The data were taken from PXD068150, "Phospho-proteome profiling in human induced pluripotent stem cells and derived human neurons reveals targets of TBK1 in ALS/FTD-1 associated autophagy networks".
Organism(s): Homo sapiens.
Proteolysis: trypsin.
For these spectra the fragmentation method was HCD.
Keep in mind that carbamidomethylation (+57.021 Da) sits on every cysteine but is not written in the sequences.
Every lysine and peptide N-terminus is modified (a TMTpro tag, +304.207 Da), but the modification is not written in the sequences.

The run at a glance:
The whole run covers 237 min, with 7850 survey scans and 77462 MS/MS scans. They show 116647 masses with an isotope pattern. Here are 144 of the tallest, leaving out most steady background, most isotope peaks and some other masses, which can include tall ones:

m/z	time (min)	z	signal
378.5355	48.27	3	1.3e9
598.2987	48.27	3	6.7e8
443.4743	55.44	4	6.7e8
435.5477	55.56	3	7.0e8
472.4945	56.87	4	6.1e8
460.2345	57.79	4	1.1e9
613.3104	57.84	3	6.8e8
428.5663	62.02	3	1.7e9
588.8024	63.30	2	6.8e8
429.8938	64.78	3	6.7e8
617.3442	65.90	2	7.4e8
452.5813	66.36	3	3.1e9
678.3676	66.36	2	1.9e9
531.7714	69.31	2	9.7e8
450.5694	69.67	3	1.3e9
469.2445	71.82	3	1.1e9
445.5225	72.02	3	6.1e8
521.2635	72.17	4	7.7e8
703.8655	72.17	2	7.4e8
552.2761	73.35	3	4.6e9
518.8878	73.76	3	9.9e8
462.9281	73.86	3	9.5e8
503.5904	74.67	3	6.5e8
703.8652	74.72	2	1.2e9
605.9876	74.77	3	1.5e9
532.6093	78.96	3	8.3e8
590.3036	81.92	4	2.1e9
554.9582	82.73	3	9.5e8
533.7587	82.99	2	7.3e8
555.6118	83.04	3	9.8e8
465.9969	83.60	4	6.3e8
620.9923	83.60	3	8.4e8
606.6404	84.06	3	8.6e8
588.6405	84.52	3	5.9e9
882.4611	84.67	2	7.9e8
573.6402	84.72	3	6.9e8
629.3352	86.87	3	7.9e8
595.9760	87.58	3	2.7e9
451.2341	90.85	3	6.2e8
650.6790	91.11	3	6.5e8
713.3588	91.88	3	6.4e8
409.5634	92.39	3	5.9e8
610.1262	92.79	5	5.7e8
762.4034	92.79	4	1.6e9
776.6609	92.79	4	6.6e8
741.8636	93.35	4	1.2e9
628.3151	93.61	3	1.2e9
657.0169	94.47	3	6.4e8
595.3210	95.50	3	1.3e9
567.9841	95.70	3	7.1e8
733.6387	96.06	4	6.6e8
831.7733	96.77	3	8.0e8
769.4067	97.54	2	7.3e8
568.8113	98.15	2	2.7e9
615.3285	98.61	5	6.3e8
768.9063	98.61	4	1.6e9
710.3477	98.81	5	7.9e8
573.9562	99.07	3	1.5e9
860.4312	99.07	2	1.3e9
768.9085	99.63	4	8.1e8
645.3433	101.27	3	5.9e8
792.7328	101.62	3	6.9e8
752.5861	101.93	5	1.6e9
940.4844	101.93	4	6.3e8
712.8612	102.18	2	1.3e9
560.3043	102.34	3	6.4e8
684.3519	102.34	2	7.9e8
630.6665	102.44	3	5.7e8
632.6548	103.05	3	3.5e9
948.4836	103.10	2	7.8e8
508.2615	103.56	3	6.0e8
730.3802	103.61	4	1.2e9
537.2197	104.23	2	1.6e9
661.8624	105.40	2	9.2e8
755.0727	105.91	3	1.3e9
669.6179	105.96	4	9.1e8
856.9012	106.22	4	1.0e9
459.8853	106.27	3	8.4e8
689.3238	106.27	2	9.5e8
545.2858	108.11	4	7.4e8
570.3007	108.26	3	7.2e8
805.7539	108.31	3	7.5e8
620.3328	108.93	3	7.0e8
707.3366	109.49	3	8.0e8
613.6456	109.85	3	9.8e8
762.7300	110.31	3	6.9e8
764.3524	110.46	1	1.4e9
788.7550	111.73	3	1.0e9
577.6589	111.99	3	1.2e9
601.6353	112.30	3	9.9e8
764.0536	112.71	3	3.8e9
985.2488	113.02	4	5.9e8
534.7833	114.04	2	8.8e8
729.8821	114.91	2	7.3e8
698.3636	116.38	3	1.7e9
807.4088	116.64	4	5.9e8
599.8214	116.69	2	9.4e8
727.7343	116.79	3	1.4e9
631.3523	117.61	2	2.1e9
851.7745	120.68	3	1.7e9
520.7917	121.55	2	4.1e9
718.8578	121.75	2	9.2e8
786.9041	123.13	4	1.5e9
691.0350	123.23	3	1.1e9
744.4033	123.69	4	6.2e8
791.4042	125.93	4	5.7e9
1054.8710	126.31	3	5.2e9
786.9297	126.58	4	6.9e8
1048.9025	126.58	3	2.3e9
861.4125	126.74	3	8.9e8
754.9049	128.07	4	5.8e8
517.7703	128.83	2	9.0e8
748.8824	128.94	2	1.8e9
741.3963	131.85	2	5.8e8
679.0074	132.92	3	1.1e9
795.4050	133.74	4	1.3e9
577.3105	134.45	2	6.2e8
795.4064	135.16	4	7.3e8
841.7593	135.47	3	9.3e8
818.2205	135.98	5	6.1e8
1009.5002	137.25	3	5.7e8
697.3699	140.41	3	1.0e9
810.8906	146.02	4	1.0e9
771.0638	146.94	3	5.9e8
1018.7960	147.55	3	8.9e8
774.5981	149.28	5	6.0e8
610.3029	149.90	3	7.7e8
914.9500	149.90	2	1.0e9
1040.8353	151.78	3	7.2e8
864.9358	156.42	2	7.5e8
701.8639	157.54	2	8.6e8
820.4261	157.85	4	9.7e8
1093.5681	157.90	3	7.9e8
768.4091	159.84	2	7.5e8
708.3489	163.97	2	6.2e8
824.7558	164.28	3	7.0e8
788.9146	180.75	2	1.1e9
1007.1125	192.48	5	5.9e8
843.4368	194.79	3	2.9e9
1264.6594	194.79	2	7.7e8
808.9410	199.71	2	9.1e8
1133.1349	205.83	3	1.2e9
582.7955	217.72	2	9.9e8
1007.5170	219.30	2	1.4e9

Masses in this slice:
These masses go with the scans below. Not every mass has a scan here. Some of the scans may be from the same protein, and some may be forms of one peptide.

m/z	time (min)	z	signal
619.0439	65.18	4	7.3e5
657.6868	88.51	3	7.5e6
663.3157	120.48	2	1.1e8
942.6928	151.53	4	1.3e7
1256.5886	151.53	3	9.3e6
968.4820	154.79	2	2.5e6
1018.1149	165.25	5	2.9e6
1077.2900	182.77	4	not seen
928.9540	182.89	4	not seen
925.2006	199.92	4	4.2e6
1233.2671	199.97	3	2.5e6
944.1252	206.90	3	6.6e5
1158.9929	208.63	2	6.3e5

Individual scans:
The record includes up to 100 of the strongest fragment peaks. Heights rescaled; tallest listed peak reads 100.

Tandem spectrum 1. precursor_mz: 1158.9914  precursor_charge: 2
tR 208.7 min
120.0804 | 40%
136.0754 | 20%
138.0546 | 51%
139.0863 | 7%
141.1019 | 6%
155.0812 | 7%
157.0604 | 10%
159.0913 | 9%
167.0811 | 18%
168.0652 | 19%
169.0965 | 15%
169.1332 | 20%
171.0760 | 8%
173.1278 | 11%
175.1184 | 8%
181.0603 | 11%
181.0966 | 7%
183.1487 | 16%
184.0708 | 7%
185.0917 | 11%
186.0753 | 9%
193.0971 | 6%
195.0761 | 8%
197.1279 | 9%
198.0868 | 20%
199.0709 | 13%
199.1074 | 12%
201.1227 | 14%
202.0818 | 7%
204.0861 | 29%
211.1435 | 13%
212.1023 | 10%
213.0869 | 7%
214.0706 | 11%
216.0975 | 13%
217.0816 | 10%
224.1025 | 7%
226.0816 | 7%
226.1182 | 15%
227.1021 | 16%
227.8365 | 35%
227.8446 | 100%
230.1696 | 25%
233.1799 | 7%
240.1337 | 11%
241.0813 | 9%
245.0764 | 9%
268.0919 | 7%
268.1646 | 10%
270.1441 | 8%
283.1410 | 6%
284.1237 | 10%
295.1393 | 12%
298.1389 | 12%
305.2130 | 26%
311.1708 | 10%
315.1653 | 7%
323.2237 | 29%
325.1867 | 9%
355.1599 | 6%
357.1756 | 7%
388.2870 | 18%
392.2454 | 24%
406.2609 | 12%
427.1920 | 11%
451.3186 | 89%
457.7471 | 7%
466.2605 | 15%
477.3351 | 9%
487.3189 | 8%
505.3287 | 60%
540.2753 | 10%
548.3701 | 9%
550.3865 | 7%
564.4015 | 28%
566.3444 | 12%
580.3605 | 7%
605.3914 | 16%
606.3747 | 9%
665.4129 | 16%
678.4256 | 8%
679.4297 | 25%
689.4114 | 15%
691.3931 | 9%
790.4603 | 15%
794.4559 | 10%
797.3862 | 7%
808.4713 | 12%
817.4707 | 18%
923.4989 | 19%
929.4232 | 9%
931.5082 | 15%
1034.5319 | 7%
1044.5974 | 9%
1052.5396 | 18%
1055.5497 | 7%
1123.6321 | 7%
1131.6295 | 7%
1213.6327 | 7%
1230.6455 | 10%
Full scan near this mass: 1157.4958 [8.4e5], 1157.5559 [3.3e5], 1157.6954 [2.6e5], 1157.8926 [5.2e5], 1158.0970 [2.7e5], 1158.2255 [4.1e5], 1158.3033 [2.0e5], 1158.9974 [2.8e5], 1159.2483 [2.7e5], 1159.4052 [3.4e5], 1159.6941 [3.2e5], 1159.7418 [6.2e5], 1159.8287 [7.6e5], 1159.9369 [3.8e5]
Candidate sequences: unassigned

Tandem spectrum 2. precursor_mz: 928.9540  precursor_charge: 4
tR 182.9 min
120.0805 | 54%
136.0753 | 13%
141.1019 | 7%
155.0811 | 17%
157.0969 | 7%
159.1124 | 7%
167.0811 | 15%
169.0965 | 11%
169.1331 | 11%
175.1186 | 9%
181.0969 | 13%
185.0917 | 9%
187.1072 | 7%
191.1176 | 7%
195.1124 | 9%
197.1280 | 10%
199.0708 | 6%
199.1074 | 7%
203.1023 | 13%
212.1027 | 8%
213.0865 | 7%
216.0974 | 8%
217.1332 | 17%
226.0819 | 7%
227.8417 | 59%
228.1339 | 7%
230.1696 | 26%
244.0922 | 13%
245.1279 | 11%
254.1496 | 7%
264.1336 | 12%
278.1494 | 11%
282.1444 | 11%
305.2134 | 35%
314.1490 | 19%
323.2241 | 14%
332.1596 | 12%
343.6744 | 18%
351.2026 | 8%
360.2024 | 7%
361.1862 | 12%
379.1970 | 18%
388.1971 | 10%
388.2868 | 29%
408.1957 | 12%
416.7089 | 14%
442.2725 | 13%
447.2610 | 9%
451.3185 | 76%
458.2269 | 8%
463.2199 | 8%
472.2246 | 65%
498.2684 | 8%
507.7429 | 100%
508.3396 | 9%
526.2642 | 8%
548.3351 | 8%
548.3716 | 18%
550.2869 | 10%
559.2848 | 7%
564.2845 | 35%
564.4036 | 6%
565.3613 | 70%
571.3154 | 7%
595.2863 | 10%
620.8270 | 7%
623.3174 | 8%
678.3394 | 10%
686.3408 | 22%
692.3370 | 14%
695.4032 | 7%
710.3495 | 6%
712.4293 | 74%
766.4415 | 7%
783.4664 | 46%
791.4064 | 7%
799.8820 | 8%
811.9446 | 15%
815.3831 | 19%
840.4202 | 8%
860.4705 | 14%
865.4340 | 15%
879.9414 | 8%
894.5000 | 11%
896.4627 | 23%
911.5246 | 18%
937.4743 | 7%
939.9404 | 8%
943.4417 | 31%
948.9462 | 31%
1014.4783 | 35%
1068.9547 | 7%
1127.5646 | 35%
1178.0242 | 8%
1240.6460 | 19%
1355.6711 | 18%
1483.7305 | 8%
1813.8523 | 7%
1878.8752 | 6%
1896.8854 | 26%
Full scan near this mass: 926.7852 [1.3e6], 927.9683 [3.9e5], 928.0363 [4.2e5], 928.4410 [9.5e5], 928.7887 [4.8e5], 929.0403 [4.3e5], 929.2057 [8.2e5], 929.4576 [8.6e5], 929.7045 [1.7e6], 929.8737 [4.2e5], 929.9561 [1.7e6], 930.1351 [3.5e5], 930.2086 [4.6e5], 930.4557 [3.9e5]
Candidate sequences:
  HEDEQALLDQNSQT[Phospho]PPPSPFSVQAFNK (50%)
  HEDEQALLDQNS[Phospho]QTPPPSPFSVQAFNK (35%)
  another sequence or form (15%)
The doubt is over which residue is modified.
Source protein: E3 ubiquitin-protein ligase MYCBP2 (MYCBP2, O75592)
Labelled peaks, taking the likeliest candidate: 120.0805 [Imm-F]; 157.0969 [int. PS-CO]; 159.1124 [int. SV-CO]; 167.0811 [int. PS-H2O]; 169.0965 [int. SV-H2O]; 185.0917 [int. PS]; 187.1072 [int. SV]; 195.1124 [int. PP]; 216.0974 [int. SQ]; 217.1332 [int. PF-CO]; 228.1339 [int. VQ]; 244.0922 [int. DQ]; 245.1279 [int. PF]; 264.1336 [int. PPS-H2O]; 282.1444 [int. PPS]; 305.2134 [tag ion]; 314.1490 [int. SPF-H2O]; 332.1596 [int. SPF]; 343.6744 [b3^2]; 379.1970 [int. PPPS]; 408.1957 [b4^2]; 442.2725 [b1]; 451.3185 [y1]; 463.2199 [b5-H2O^2]; 472.2246 [b5^2]; 507.7429 [b6^2]; 526.2642 [int. PPSPF]; 548.3351 [y2-NH3]; 559.2848 [int. PFSVQ]; 564.2845 [b7^2]; 565.3613 [y2]; 571.3154 [b2]; 620.8270 [b8^2]; 623.3174 [int. PPPSPF]; 678.3394 [b9^2]; 686.3408 [b3]; 695.4032 [y3-NH3]; 712.4293 [y3]; 766.4415 [y4-NH3]; 783.4664 [y4]; 811.9446 [y12^2]; 815.3831 [b4]; 860.4705 [y13^2]; 894.5000 [y5-NH3]; 911.5246 [y5]; 943.4417 [b5]; 1014.4783 [b6]; 1127.5646 [b7]; 1178.0242 [b18-NH3^2]; 1240.6460 [b8]; 1355.6711 [b9]; 1483.7305 [b10]

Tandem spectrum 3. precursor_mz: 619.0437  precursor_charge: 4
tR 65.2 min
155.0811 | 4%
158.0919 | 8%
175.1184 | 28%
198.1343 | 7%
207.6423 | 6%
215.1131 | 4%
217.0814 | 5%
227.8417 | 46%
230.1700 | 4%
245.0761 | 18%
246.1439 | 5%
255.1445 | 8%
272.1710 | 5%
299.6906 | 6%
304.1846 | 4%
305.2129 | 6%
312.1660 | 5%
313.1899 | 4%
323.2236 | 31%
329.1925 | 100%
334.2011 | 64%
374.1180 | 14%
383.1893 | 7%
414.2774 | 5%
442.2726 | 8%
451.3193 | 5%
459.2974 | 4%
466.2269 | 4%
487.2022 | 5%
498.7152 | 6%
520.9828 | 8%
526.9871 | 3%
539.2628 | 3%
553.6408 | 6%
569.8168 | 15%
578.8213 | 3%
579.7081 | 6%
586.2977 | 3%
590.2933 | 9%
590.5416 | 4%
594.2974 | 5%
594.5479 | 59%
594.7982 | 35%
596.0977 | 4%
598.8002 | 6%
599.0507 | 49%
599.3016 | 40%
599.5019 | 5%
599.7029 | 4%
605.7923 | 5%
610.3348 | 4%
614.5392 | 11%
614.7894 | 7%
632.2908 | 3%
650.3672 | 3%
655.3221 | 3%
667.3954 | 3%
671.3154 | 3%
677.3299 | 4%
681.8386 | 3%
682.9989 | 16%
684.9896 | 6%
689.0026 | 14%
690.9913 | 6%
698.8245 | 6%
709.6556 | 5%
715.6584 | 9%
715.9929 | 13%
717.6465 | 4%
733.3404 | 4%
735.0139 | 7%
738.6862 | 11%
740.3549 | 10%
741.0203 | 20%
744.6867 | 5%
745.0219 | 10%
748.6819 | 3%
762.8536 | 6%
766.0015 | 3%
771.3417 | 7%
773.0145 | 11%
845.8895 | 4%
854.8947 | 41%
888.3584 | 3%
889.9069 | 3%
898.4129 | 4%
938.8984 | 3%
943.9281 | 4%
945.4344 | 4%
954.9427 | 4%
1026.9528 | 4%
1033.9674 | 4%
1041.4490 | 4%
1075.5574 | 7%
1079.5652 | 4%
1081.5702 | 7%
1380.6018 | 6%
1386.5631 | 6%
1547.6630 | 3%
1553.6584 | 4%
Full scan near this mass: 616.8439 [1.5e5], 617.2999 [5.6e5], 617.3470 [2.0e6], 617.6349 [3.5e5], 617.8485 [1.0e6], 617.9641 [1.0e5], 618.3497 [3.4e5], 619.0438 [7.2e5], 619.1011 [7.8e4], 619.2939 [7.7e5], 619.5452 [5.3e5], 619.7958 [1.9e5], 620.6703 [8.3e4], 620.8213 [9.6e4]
Candidate sequences: none found

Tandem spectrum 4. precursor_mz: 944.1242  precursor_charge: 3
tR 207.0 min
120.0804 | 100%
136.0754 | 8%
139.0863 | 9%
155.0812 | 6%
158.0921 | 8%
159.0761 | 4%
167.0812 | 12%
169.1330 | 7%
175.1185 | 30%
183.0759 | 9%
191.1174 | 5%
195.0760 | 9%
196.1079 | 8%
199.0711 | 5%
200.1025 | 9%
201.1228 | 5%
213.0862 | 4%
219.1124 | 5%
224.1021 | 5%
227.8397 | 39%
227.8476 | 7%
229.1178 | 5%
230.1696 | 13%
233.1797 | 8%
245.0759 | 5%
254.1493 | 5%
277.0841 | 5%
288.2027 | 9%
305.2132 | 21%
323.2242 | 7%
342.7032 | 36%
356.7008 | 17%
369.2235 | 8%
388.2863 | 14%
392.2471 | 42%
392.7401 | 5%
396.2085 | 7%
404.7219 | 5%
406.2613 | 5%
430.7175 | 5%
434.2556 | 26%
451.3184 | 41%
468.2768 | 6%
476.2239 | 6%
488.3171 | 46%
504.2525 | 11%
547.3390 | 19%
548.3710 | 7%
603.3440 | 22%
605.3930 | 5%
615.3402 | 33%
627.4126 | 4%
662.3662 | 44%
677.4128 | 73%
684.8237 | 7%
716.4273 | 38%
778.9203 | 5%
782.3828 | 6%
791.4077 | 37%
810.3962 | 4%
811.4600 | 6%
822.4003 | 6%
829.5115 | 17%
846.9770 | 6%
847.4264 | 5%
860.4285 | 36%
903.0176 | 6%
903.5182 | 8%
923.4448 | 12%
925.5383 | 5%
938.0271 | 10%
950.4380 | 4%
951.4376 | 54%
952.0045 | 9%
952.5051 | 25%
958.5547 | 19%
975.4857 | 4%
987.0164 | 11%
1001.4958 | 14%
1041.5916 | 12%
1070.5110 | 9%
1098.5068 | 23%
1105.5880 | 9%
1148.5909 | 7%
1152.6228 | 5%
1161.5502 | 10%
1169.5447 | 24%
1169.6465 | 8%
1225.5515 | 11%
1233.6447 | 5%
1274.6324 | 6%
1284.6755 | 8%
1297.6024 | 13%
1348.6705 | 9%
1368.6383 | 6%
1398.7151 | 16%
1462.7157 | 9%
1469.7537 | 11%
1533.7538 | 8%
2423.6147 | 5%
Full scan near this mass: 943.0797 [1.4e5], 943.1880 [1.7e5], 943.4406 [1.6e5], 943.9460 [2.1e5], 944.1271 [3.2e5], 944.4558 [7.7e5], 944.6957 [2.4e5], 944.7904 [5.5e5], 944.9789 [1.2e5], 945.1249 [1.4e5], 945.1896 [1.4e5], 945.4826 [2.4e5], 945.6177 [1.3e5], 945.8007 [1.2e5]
Candidate sequences:
  ELDECFAQANDQM[Oxidation]EILDSLIR (99%)
Source protein: Desmoplakin (DSP, P15924)
Labelled peaks: 120.0804 [Imm-F]; 158.0921 [y1-NH3]; 175.1185 [y1]; 191.1174 [int. FA-CO]; 200.1025 [int. AQ]; 201.1228 [int. SL]; 219.1124 [int. FA]; 229.1178 [int. LD]; 245.0759 [int. DE]; 277.0841 [int. M[Oxidation]E]; 288.2027 [y2]; 305.2132 [tag ion]; 406.2613 [a1]; 434.2556 [b1]; 488.3171 [y4]; 547.3390 [b2]; 603.3440 [y5]; 662.3662 [b3]; 716.4273 [y6]; 791.4077 [b4]; 822.4003 [y14-H2O^2]; 829.5115 [y7]; 923.4448 [a5]; 951.4376 [b5]; 958.5547 [y8]; 1041.5916 [y9-CH4SO]; 1070.5110 [a6]; 1098.5068 [b6]; 1105.5880 [y9]; 1169.5447 [b7]; 1169.6465 [y10-CH4SO]; 1233.6447 [y10]; 1284.6755 [y11-CH4SO]; 1297.6024 [b8]; 1348.6705 [y11]; 1368.6383 [b9]; 1398.7151 [y12-CH4SO]; 1462.7157 [y12]; 1469.7537 [y13-CH4SO]; 1533.7538 [y13]

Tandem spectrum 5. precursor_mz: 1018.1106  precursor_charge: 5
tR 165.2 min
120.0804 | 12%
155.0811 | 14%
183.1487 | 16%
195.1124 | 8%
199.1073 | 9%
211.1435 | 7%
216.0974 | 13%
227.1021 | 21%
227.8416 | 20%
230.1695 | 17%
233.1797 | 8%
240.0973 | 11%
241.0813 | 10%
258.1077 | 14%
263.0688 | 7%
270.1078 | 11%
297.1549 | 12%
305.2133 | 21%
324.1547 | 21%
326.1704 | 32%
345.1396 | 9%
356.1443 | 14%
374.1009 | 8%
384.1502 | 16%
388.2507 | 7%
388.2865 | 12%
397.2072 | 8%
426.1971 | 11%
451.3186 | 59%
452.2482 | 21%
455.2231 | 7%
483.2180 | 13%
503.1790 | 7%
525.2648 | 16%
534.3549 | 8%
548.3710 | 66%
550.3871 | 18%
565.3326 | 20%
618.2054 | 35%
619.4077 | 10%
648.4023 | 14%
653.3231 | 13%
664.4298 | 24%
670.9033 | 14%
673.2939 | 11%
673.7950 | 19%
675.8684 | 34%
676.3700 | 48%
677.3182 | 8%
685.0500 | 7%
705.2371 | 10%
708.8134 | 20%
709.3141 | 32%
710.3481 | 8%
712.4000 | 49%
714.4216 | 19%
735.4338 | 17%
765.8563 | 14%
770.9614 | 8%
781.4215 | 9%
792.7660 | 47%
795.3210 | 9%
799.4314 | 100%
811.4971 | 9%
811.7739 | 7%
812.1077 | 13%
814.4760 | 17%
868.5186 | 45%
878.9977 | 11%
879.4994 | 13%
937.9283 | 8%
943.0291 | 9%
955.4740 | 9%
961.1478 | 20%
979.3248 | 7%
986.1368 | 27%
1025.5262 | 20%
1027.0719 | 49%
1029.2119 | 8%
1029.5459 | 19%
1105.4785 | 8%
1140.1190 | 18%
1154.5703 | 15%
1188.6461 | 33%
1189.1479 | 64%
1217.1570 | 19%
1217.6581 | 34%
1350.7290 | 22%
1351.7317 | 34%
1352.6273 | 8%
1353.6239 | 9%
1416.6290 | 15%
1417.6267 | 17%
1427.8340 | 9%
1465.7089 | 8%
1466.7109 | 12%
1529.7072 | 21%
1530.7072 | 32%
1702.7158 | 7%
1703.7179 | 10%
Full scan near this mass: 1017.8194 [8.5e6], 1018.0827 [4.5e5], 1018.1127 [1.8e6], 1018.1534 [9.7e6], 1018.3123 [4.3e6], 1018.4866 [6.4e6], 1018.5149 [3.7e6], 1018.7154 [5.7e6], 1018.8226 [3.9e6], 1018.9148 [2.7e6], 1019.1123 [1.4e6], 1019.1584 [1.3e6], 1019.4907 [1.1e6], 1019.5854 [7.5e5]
Candidate sequences:
  M[Oxidation]LFSPEEM[Oxidation]DLSQEQPLDAQQGPPEPAQESLSGSESKPK (99%)
Source protein: Prolyl 3-hydroxylase 1 (P3H1, Q32P28)
Labelled peaks: 120.0804 [Imm-F]; 297.1549 [int. PAQ]; 305.2133 [tag ion]; 324.1547 [int. PPE]; 326.1704 [int. PLD]; 345.1396 [int. SQE]; 356.1443 [int. PEE]; 397.2072 [int. PLDA]; 426.1971 [int. EPAQ]; 451.3186 [y1]; 452.2482 [b1]; 483.2180 [int. QEQP]; 503.1790 [int. PEEM[Oxidation]]; 525.2648 [int. PLDAQ]; 534.3549 [y4^2]; 548.3710 [y2]; 565.3326 [b2]; 618.2054 [int. PEEM[Oxidation]D]; 648.4023 [b3-CH4SO]; 653.3231 [int. PLDAQQ]; 670.9033 [y7^2]; 685.0500 [y14^3]; 712.4000 [b3]; 714.4216 [y8^2]; 735.4338 [b4-CH4SO]; 770.9614 [y9^2]; 781.4215 [b4-H2O]; 792.7660 [y17^3]; 799.4314 [b4]; 811.7739 [y18^3]; 812.1077 [y18^3+i]; 814.4760 [y10^2]; 878.9977 [y11^2]; 879.4994 [y11^2+i]; 943.0291 [y12^2]; 1025.5262 [b6]; 1027.0719 [y14^2]; 1029.2119 [y24^3]; 1029.5459 [y24^3+i]; 1140.1190 [y16^2]; 1154.5703 [b7]; 1188.6461 [y17^2]; 1189.1479 [y17^2+i]; 1217.1570 [y18^2]; 1217.6581 [y18^2+i]; 1352.6273 [b9-CH4SO]; 1353.6239 [b9-CH4SO+i]; 1416.6290 [b9]; 1417.6267 [b9+i]; 1427.8340 [y8]; 1465.7089 [b10-CH4SO]; 1466.7109 [b10-CH4SO+i]; 1529.7072 [b10]; 1530.7072 [b10+i]

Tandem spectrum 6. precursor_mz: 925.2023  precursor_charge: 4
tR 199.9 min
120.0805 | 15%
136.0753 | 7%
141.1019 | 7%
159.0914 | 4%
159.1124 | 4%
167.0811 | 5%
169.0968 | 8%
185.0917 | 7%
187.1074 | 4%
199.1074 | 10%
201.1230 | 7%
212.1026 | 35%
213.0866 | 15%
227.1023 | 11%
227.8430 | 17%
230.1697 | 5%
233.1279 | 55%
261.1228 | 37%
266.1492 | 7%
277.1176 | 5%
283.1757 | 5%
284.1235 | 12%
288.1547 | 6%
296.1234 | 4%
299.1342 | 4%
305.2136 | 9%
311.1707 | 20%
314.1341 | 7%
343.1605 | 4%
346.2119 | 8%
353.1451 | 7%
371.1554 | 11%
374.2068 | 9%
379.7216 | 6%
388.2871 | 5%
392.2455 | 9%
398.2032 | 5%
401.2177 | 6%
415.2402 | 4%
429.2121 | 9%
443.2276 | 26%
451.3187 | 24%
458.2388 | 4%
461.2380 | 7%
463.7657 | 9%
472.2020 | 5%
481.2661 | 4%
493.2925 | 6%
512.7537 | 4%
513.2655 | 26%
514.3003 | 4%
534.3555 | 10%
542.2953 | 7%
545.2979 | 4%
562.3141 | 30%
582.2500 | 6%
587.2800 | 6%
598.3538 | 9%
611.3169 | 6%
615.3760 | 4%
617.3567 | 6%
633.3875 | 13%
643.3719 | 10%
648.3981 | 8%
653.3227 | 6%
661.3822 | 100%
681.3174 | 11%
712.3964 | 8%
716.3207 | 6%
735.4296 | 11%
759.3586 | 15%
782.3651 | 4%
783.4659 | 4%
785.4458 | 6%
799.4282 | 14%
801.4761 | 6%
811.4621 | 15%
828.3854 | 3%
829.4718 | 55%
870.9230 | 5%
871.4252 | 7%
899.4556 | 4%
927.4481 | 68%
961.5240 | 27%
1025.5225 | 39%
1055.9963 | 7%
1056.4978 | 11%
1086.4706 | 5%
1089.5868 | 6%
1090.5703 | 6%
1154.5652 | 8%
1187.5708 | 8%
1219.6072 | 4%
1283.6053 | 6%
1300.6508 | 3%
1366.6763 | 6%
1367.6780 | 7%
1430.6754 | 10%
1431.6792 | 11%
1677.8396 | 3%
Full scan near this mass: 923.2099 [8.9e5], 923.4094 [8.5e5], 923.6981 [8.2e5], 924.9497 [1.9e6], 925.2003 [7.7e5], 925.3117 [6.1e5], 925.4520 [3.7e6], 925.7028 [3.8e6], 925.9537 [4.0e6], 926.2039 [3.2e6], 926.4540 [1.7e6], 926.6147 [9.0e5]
Candidate sequences:
  STS[Phospho]VPAPYISVTPDASPNVFEEPESNM[Oxidation]K (95%)
Source protein: E3 ubiquitin-protein ligase MYCBP2 (MYCBP2, O75592)
Labelled peaks: 120.0805 [Imm-F]; 136.0753 [Imm-Y]; 141.1019 [int. PA-CO]; 159.1124 [int. SV-CO]; 167.0811 [int. SP-H2O]; 169.0968 [int. PA]; 185.0917 [int. SP]; 187.1074 [int. SV]; 199.1074 [int. TP]; 201.1230 [int. IS]; 212.1026 [int. PN]; 213.0866 [int. PD]; 227.1023 [int. EP]; 233.1279 [int. PY-CO]; 261.1228 [int. PY]; 266.1492 [int. PAP]; 277.1176 [int. FE]; 284.1235 [int. PDA]; 288.1547 [int. SVT]; 296.1234 [int. TPD-H2O]; 299.1342 [int. SPN]; 305.2136 [tag ion]; 311.1707 [int. PNV]; 314.1341 [int. TPD]; 371.1554 [int. PDAS]; 374.2068 [int. PYI]; 392.2455 [b1]; 398.2032 [int. SPNV]; 429.2121 [int. PAPY]; 451.3187 [y1]; 458.2388 [int. PNVF]; 461.2380 [int. PYIS]; 481.2661 [y6-CH4SO^2]; 493.2925 [b2]; 513.2655 [y6^2]; 534.3555 [y2-CH4SO]; 542.2953 [int. PAPYI]; 562.3141 [b3-H3PO4]; 582.2500 [int. PDASPN]; 587.2800 [int. PNVFE]; 598.3538 [y2]; 648.3981 [y3-CH4SO]; 661.3822 [b4-H3PO4]; 712.3964 [y3]; 716.3207 [int. PNVFEE]; 735.4296 [y4-CH4SO]; 759.3586 [b4]; 799.4282 [y4]; 829.4718 [b6-H3PO4]; 870.9230 [y12^2]; 871.4252 [y12^2+i]; 899.4556 [a6]; 927.4481 [b6]; 961.5240 [y6-CH4SO]; 1025.5225 [y6]; 1055.9963 [y16^2]; 1056.4978 [y16^2+i]; 1089.5868 [b8-H3PO4]; 1090.5703 [y7-CH4SO]; 1154.5652 [y7]; 1187.5708 [b8]; 1219.6072 [y8-CH4SO]; 1283.6053 [y8]; 1300.6508 [b9]; 1366.6763 [y9-CH4SO]; 1367.6780 [y9-CH4SO+i]; 1430.6754 [y9]; 1431.6792 [y9+i]

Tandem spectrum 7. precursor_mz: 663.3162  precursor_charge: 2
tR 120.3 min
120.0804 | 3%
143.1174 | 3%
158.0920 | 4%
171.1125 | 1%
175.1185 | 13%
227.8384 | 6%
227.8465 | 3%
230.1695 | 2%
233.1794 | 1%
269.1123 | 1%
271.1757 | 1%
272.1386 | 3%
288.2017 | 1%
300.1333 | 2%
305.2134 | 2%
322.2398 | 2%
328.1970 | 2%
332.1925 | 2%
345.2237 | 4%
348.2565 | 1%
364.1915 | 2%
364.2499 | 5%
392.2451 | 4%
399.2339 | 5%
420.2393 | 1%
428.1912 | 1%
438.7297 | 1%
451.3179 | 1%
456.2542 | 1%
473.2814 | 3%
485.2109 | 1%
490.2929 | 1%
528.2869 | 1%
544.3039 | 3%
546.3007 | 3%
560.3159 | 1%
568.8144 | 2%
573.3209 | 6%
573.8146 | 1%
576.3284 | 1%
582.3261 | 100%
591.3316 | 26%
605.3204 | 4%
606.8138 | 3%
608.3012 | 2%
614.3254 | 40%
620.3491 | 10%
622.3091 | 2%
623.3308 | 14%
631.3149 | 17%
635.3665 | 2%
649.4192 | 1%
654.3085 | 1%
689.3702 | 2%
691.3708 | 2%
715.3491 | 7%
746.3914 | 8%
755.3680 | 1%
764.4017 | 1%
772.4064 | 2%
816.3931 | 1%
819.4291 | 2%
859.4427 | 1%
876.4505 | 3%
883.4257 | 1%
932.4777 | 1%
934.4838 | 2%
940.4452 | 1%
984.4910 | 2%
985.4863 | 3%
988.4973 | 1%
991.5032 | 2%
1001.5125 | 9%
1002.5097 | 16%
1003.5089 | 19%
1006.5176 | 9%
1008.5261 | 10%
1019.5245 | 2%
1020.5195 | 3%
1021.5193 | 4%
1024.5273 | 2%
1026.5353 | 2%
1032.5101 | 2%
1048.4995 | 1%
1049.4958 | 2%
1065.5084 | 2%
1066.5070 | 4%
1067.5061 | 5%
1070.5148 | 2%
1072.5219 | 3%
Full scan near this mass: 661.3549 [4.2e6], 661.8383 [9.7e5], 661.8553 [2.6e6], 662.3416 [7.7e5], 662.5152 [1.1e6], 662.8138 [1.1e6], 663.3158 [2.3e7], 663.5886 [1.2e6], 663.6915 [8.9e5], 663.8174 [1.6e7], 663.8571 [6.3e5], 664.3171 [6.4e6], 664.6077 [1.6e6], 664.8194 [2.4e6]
Candidate sequences:
  SM[Oxidation]S[Phospho]FQGIR (95%)
Source protein: Desmoplakin (DSP, P15924)
Labelled peaks: 120.0804 [Imm-F]; 158.0920 [y1-NH3]; 175.1185 [y1]; 271.1757 [y2-NH3]; 288.2017 [y2]; 305.2134 [tag ion]; 328.1970 [y3-NH3]; 345.2237 [y3]; 364.2499 [a1]; 392.2451 [b1]; 456.2542 [y4-NH3]; 473.2814 [y4]; 608.3012 [b3-H3PO4]; 614.3254 [p-H3PO4^2]; 620.3491 [y5]; 631.3149 [p-CH4SO^2]; 654.3085 [p-H2O^2]; 689.3702 [y6-H3PO4]; 755.3680 [b4-H3PO4]; 883.4257 [b5-H3PO4]; 940.4452 [b6-H3PO4]

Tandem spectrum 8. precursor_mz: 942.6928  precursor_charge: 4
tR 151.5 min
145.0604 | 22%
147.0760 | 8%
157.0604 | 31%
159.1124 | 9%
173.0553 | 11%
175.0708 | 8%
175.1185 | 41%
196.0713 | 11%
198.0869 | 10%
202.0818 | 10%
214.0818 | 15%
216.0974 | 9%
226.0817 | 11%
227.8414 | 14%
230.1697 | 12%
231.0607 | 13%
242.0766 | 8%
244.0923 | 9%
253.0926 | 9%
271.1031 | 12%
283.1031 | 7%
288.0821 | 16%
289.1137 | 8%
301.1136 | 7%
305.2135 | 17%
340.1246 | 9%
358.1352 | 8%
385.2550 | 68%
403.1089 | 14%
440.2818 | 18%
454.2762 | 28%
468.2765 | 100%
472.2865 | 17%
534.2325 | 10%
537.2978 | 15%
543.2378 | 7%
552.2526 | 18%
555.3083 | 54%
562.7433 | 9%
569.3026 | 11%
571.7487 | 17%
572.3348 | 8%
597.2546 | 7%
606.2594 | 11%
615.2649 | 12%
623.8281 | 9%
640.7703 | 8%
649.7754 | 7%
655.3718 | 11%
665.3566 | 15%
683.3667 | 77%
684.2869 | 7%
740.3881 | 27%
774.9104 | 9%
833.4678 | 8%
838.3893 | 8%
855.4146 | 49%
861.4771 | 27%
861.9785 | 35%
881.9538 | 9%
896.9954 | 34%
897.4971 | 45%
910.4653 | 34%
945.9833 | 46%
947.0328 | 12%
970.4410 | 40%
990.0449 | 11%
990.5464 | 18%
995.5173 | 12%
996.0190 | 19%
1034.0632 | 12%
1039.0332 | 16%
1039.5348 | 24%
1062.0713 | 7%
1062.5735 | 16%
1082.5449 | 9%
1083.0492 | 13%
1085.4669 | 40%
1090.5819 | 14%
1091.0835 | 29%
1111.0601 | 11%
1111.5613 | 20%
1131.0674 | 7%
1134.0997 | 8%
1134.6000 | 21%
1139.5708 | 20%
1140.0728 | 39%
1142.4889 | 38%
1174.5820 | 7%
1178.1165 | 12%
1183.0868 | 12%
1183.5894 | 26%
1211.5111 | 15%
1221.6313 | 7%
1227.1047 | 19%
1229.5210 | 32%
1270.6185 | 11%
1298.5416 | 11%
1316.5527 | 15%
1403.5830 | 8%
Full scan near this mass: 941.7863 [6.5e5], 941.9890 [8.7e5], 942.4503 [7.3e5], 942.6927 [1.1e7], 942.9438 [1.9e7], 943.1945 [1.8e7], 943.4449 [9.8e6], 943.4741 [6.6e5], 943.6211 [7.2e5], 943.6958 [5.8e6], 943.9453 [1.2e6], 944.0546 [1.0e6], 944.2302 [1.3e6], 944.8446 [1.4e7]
Candidate sequences:
  YSQGDDDGSSSSGGSSVAGSQSTLFKDS[Phospho]PLR (98%)
Source protein: SUN domain-containing protein 2 (SUN2, Q9UH99)
Labelled peaks: 145.0604 [int. GS]; 147.0760 [int. SS-CO]; 157.0604 [int. SS-H2O]; 173.0553 [int. GD]; 175.0708 [int. SS]; 175.1185 [y1]; 198.0869 [int. SQ-H2O]; 202.0818 [int. SGG]; 216.0974 [int. SQ]; 231.0607 [int. DD]; 288.0821 [int. GDD]; 289.1137 [int. SSGG]; 301.1136 [int. QGD]; 305.2135 [tag ion]; 385.2550 [y3]; 403.1089 [int. GDDD]; 440.2818 [a1]; 454.2762 [y4-H3PO4]; 468.2765 [b1]; 537.2978 [b2-H2O]; 552.2526 [y4]; 555.3083 [b2]; 569.3026 [y5-H3PO4]; 623.8281 [y7^2]; 655.3718 [a3]; 665.3566 [b3-H2O]; 683.3667 [b3]; 740.3881 [b4]; 838.3893 [b5-NH3]; 855.4146 [b5]; 861.4771 [y13-H3PO4^2]; 861.9785 [y13-H3PO4^2+i]; 881.9538 [y12^2]; 896.9954 [y14-H3PO4^2]; 897.4971 [y14-H3PO4^2+i]; 910.4653 [y13^2]; 945.9833 [y14^2]; 970.4410 [b6]; 990.0449 [y16-H3PO4^2]; 990.5464 [y16-H3PO4^2+i]; 995.5173 [y15^2]; 996.0190 [y15^2+i]; 1039.0332 [y16^2]; 1039.5348 [y16^2+i]; 1062.0713 [y18-H3PO4^2]; 1062.5735 [y18-H3PO4^2+i]; 1082.5449 [y17^2]; 1083.0492 [y17^2+i]; 1085.4669 [b7]; 1090.5819 [y19-H3PO4^2]; 1091.0835 [y19-H3PO4^2+i]; 1111.0601 [y18^2]; 1111.5613 [y18^2+i]; 1131.0674 [y19-NH3^2]; 1134.0997 [y20-H3PO4^2]; 1139.5708 [y19^2]; 1140.0728 [y19^2+i]; 1142.4889 [b8]; 1174.5820 [y20-NH3^2]; 1183.0868 [y20^2]; 1183.5894 [y20^2+i]; 1211.5111 [b9-H2O]; 1229.5210 [b9]; 1298.5416 [b10-H2O]; 1316.5527 [b10]; 1403.5830 [b11]

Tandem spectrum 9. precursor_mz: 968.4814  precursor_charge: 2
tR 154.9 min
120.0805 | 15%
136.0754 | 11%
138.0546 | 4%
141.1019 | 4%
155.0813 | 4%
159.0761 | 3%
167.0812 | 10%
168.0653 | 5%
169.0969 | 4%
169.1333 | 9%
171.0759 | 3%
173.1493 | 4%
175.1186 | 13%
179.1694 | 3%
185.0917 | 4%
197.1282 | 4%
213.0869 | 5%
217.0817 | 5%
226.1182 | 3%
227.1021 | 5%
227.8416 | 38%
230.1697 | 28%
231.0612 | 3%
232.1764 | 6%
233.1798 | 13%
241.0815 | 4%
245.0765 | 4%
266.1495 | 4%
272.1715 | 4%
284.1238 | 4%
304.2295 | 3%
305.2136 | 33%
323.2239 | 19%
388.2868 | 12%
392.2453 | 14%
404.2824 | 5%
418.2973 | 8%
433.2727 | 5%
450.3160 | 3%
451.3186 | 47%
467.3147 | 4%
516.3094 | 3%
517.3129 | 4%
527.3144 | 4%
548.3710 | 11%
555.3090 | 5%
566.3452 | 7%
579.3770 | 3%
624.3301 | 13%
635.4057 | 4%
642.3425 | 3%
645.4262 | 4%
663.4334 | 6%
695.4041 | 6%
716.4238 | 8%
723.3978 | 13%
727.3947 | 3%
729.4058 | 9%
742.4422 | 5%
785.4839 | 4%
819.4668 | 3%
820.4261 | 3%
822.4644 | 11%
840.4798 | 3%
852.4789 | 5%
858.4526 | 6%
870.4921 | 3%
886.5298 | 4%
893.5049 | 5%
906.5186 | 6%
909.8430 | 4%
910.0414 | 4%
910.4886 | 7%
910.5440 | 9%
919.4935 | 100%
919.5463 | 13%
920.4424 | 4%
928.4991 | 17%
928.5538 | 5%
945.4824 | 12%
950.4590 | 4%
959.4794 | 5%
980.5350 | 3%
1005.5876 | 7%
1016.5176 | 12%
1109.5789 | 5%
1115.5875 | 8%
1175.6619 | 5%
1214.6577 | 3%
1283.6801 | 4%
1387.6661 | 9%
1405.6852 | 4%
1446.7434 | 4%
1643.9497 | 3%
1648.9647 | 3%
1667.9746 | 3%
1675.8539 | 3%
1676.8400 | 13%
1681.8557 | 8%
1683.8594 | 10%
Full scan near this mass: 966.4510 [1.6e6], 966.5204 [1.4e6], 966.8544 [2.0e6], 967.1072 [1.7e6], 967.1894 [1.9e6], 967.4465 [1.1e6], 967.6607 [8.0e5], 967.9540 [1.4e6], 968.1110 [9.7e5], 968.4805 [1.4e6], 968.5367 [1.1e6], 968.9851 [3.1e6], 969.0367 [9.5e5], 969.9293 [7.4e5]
Candidate sequences:
  SYS[Phospho]VVASEYDK (99%)
Source protein: E3 ubiquitin-protein ligase MYCBP2 (MYCBP2, O75592)
Labelled peaks: 136.0754 [Imm-Y]; 305.2136 [tag ion]; 392.2453 [b1]; 451.3186 [y1]; 527.3144 [a2]; 555.3090 [b2]; 566.3452 [y2]; 624.3301 [b3-H3PO4]; 642.3425 [y9-H3PO4^2]; 723.3978 [b4-H3PO4]; 729.4058 [y3]; 822.4644 [b5-H3PO4]; 858.4526 [y4]; 893.5049 [b6-H3PO4]; 919.4935 [p-H3PO4^2]; 920.4424 [b5]; 945.4824 [y5]; 959.4794 [p-H2O^2]; 980.5350 [b7-H3PO4]; 1016.5176 [y6]; 1109.5789 [b8-H3PO4]; 1115.5875 [y7]; 1214.6577 [y8]; 1283.6801 [y9-H3PO4]; 1387.6661 [b10-H3PO4]; 1446.7434 [y10-H3PO4]

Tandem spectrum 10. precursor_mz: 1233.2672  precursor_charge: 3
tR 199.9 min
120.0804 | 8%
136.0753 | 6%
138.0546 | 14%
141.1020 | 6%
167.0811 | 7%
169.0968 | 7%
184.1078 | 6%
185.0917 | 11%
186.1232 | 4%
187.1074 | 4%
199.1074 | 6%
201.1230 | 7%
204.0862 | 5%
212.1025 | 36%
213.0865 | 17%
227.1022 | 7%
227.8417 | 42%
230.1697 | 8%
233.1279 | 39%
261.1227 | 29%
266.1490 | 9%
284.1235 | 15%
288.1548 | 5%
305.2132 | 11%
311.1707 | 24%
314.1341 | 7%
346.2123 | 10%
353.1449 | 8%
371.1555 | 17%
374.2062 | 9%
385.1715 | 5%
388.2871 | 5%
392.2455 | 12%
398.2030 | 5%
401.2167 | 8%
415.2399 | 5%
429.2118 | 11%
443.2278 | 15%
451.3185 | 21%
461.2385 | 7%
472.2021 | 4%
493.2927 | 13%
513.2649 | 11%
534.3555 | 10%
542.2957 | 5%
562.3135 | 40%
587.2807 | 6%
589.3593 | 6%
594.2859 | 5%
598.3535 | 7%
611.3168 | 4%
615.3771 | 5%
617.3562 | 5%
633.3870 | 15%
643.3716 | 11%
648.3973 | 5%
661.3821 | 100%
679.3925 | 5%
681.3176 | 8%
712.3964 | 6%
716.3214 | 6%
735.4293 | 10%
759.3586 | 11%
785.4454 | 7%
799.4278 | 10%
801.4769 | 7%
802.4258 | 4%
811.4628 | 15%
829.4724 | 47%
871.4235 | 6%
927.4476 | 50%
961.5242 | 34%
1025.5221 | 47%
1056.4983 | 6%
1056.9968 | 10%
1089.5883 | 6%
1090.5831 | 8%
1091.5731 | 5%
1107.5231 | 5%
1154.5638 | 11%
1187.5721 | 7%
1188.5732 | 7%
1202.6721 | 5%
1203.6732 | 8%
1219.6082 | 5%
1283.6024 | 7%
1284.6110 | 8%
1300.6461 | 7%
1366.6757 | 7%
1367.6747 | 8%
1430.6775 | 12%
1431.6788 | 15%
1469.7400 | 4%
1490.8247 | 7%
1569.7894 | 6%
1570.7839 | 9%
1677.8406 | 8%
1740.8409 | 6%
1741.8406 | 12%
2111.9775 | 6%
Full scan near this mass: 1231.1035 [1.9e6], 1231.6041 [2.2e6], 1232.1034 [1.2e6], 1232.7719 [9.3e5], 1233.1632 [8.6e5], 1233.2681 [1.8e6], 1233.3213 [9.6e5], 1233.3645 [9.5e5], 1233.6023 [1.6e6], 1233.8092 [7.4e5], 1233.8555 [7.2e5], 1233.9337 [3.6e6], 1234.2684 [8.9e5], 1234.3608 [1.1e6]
The same neutral mass as scan 6, at another charge and at about the same time. Shared peaks include that scan's y2, y3, y4, y6, y6^2, y7, y8 and y9.
Candidate sequences:
  STS[Phospho]VPAPYISVTPDASPNVFEEPESNM[Oxidation]K (98%)
Source protein: E3 ubiquitin-protein ligase MYCBP2 (MYCBP2, O75592)
Labelled peaks: 120.0804 [Imm-F]; 136.0753 [Imm-Y]; 266.1490 [int. PAP]; 284.1235 [int. PDA]; 288.1548 [int. SVT]; 305.2132 [tag ion]; 311.1707 [int. PNV]; 314.1341 [int. TPD]; 371.1555 [int. PDAS]; 374.2062 [int. PYI]; 385.1715 [int. TPDA]; 392.2455 [b1]; 398.2030 [int. SPNV]; 429.2118 [int. PAPY]; 451.3185 [y1]; 461.2385 [int. PYIS]; 493.2927 [b2]; 513.2649 [y6^2]; 534.3555 [y2-CH4SO]; 542.2957 [int. PAPYI]; 562.3135 [b3-H3PO4]; 587.2807 [int. PNVFE]; 598.3535 [y2]; 648.3973 [y3-CH4SO]; 661.3821 [b4-H3PO4]; 712.3964 [y3]; 716.3214 [int. PNVFEE]; 735.4293 [y4-CH4SO]; 759.3586 [b4]; 799.4278 [y4]; 829.4724 [b6-H3PO4]; 927.4476 [b6]; 961.5242 [y6-CH4SO]; 1025.5221 [y6]; 1089.5883 [b8-H3PO4]; 1090.5831 [b8-H3PO4+i]; 1154.5638 [y7]; 1187.5721 [b8]; 1188.5732 [b8+i]; 1202.6721 [b9-H3PO4]; 1219.6082 [y8-CH4SO]; 1283.6024 [y8]; 1284.6110 [y8+i]; 1300.6461 [b9]; 1366.6757 [y9-CH4SO]; 1367.6747 [y9-CH4SO+i]; 1430.6775 [y9]; 1431.6788 [y9+i]; 1569.7894 [b12-H2O]; 1570.7839 [b12-H2O+i]; 1740.8409 [y12]; 1741.8406 [y12+i]

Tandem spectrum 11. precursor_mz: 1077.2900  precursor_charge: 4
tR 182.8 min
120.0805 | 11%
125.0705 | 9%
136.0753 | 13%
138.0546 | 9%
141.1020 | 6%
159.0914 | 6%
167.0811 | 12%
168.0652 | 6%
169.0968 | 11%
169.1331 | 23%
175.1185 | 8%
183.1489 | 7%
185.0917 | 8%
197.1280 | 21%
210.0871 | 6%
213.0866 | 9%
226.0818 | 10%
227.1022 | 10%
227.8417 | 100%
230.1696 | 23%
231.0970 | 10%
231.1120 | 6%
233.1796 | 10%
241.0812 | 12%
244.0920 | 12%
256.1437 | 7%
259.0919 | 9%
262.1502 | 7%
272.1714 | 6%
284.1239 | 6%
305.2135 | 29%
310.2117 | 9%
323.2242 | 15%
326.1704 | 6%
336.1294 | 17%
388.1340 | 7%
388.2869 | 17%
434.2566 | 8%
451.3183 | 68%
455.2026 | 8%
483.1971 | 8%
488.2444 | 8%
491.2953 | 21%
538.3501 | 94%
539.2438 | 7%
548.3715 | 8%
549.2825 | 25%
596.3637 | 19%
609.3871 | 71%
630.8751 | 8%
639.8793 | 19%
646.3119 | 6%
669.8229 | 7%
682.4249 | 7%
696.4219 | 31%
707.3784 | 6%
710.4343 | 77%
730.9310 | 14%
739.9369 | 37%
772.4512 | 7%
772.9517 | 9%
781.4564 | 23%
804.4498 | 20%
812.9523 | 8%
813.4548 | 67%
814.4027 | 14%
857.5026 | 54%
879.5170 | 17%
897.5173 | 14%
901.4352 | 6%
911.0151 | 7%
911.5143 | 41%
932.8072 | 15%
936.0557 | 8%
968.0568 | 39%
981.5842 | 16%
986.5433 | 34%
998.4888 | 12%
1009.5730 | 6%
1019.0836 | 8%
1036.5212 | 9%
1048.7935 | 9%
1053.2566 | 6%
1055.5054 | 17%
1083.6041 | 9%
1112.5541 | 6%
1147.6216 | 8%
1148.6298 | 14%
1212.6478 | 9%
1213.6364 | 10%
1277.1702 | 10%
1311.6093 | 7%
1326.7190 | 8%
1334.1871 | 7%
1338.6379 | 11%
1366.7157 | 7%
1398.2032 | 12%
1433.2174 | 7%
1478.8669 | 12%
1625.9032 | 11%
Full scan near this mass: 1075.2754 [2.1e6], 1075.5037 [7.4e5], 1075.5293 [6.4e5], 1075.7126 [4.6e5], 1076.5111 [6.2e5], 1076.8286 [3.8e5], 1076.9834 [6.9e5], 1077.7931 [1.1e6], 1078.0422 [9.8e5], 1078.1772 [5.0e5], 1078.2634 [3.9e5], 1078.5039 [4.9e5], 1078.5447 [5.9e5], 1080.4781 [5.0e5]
Candidate sequences:
  EDKPLSLSM[Oxidation]PVITEEEENESLS[Phospho]GTEFTASK (75%)
  EDKPLSLSM[Oxidation]PVITEEEENESLSGT[Phospho]EFTASK (20%)
The doubt is over which residue is modified.
Source protein: snRNA-activating protein complex subunit 1 (SNAPC1, Q16533)
Labelled peaks, taking the likeliest candidate: 120.0805 [Imm-F]; 169.1331 [int. PV-CO]; 197.1280 [int. PV]; 213.0866 [int. TE-H2O]; 226.0818 [int. EN-H2O]; 231.0970 [int. TE]; 241.0812 [int. EE-H2O]; 244.0920 [int. EN]; 259.0919 [int. EE]; 305.2135 [tag ion]; 310.2117 [int. PVI]; 388.1340 [int. EEE]; 434.2566 [b1]; 451.3183 [y1]; 491.2953 [b3^2]; 538.3501 [y2]; 549.2825 [b2]; 596.3637 [b5^2]; 609.3871 [y3]; 630.8751 [b6-H2O^2]; 639.8793 [b6^2]; 696.4219 [b7^2]; 707.3784 [y11-H3PO4^2]; 710.4343 [y4]; 730.9310 [b8-H2O^2]; 739.9369 [b8^2]; 804.4498 [b9-H2O^2]; 813.4548 [b9^2]; 857.5026 [y5]; 911.5143 [b11^2]; 968.0568 [b12^2]; 981.5842 [b3]; 986.5433 [y6]; 1009.5730 [b13-H2O^2]; 1147.6216 [b15^2]; 1213.6364 [y9-H3PO4]; 1311.6093 [y9]; 1326.7190 [y10-H3PO4]; 1398.2032 [b19^2]; 1433.2174 [b20-NH3^2]; 1478.8669 [b8]; 1625.9032 [b9]

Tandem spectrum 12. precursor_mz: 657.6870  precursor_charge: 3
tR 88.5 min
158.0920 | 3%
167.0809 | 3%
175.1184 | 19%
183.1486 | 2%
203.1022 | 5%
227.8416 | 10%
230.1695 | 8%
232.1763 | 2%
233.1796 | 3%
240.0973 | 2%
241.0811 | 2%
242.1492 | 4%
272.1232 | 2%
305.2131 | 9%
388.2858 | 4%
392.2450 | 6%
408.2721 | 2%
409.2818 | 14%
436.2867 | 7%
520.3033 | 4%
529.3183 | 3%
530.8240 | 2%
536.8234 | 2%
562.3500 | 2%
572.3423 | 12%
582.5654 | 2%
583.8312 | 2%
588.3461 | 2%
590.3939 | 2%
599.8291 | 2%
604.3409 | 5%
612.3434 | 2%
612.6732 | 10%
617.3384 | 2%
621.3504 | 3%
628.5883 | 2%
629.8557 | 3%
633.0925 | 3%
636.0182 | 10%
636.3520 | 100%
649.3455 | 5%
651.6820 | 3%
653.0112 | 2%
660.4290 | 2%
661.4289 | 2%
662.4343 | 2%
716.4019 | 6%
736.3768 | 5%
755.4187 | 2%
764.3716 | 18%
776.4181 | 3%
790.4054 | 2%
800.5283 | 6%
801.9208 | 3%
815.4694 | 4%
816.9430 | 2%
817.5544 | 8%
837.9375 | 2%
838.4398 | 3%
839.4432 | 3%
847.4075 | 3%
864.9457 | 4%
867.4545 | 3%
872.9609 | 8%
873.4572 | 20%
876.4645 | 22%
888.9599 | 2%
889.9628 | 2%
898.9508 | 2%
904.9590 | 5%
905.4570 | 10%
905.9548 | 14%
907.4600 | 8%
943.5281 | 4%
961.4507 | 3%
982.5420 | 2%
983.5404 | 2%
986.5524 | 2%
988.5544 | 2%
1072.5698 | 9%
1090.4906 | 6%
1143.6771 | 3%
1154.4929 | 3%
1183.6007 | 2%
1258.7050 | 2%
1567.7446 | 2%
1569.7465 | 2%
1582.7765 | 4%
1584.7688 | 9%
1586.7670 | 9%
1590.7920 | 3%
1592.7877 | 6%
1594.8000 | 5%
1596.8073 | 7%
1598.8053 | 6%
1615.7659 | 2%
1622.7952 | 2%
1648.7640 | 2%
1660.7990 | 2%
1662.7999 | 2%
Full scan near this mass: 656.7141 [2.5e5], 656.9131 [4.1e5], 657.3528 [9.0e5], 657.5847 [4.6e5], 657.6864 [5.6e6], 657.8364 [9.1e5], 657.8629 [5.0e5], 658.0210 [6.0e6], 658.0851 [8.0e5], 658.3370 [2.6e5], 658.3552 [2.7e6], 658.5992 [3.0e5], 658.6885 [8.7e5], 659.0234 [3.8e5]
Candidate sequences:
  SQEDM[Oxidation]NEPLKR (99%)
Source protein: CLIP-associating protein 2 (CLASP2, O75122)
Labelled peaks: 158.0920 [y1-NH3]; 175.1184 [y1]; 305.2131 [tag ion]; 392.2450 [b1]; 409.2818 [y4^2]; 520.3033 [b2]; 530.8240 [y6^2]; 572.3423 [y7-CH4SO^2]; 590.3939 [y2-NH3]; 604.3409 [y7^2]; 621.3504 [a3]; 636.3520 [p-CH4SO^3]; 649.3455 [b3]; 651.6820 [p-H2O^3]; 736.3768 [a4]; 764.3716 [b4]; 790.4054 [y10^2]; 800.5283 [y4-NH3]; 817.5544 [y4]; 847.4075 [b5-CH4SO]; 889.9628 [b10-H2O^2]; 961.4507 [b6-CH4SO]; 1090.4906 [b7-CH4SO]; 1143.6771 [y7-CH4SO]; 1154.4929 [b7]; 1258.7050 [y8-CH4SO]

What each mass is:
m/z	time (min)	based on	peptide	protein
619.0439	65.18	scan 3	no label	-
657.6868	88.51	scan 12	SQEDM[Oxidation]NEPLKR	CLASP2
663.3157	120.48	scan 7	SM[Oxidation]S[Phospho]FQGIR	DSP
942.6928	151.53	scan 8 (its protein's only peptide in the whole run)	YSQGDDDGSSSSGGSSVAGSQSTLFKDS[Phospho]PLR	SUN2 (rests on one peptide)
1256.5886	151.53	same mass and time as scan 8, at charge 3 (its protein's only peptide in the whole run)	YSQGDDDGSSSSGGSSVAGSQSTLFKDS[Phospho]PLR	SUN2 (rests on one peptide)
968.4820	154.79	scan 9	SYS[Phospho]VVASEYDK	MYCBP2
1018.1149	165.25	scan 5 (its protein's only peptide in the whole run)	M[Oxidation]LFSPEEM[Oxidation]DLSQEQPLDAQQGPPEPAQESLSGSESKPK	P3H1 (rests on one peptide)
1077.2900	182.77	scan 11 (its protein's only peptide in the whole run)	EDKPLSLSM[Oxidation]PVITEEEENESLS[Phospho]GTEFTASK (site uncertain)	SNAPC1 (rests on one peptide)
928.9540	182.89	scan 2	HEDEQALLDQNSQT[Phospho]PPPSPFSVQAFNK (site uncertain)	MYCBP2
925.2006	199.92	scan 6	STS[Phospho]VPAPYISVTPDASPNVFEEPESNM[Oxidation]K	MYCBP2
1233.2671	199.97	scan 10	STS[Phospho]VPAPYISVTPDASPNVFEEPESNM[Oxidation]K	MYCBP2
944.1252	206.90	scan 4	ELDECFAQANDQM[Oxidation]EILDSLIR	DSP
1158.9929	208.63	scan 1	no label	-

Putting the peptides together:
- Scans 2, 6, 9 and 10: 3 peptides of E3 ubiquitin-protein ligase MYCBP2 (MYCBP2, O75592). These scans cover residues 2670-2696, 3424-3451 and 3476-3486 of its 4678 residues.
- Scans 4 and 7: 2 peptides of Desmoplakin (DSP, P15924). These scans cover residues 106-126 and 2207-2214 of its 2871 residues.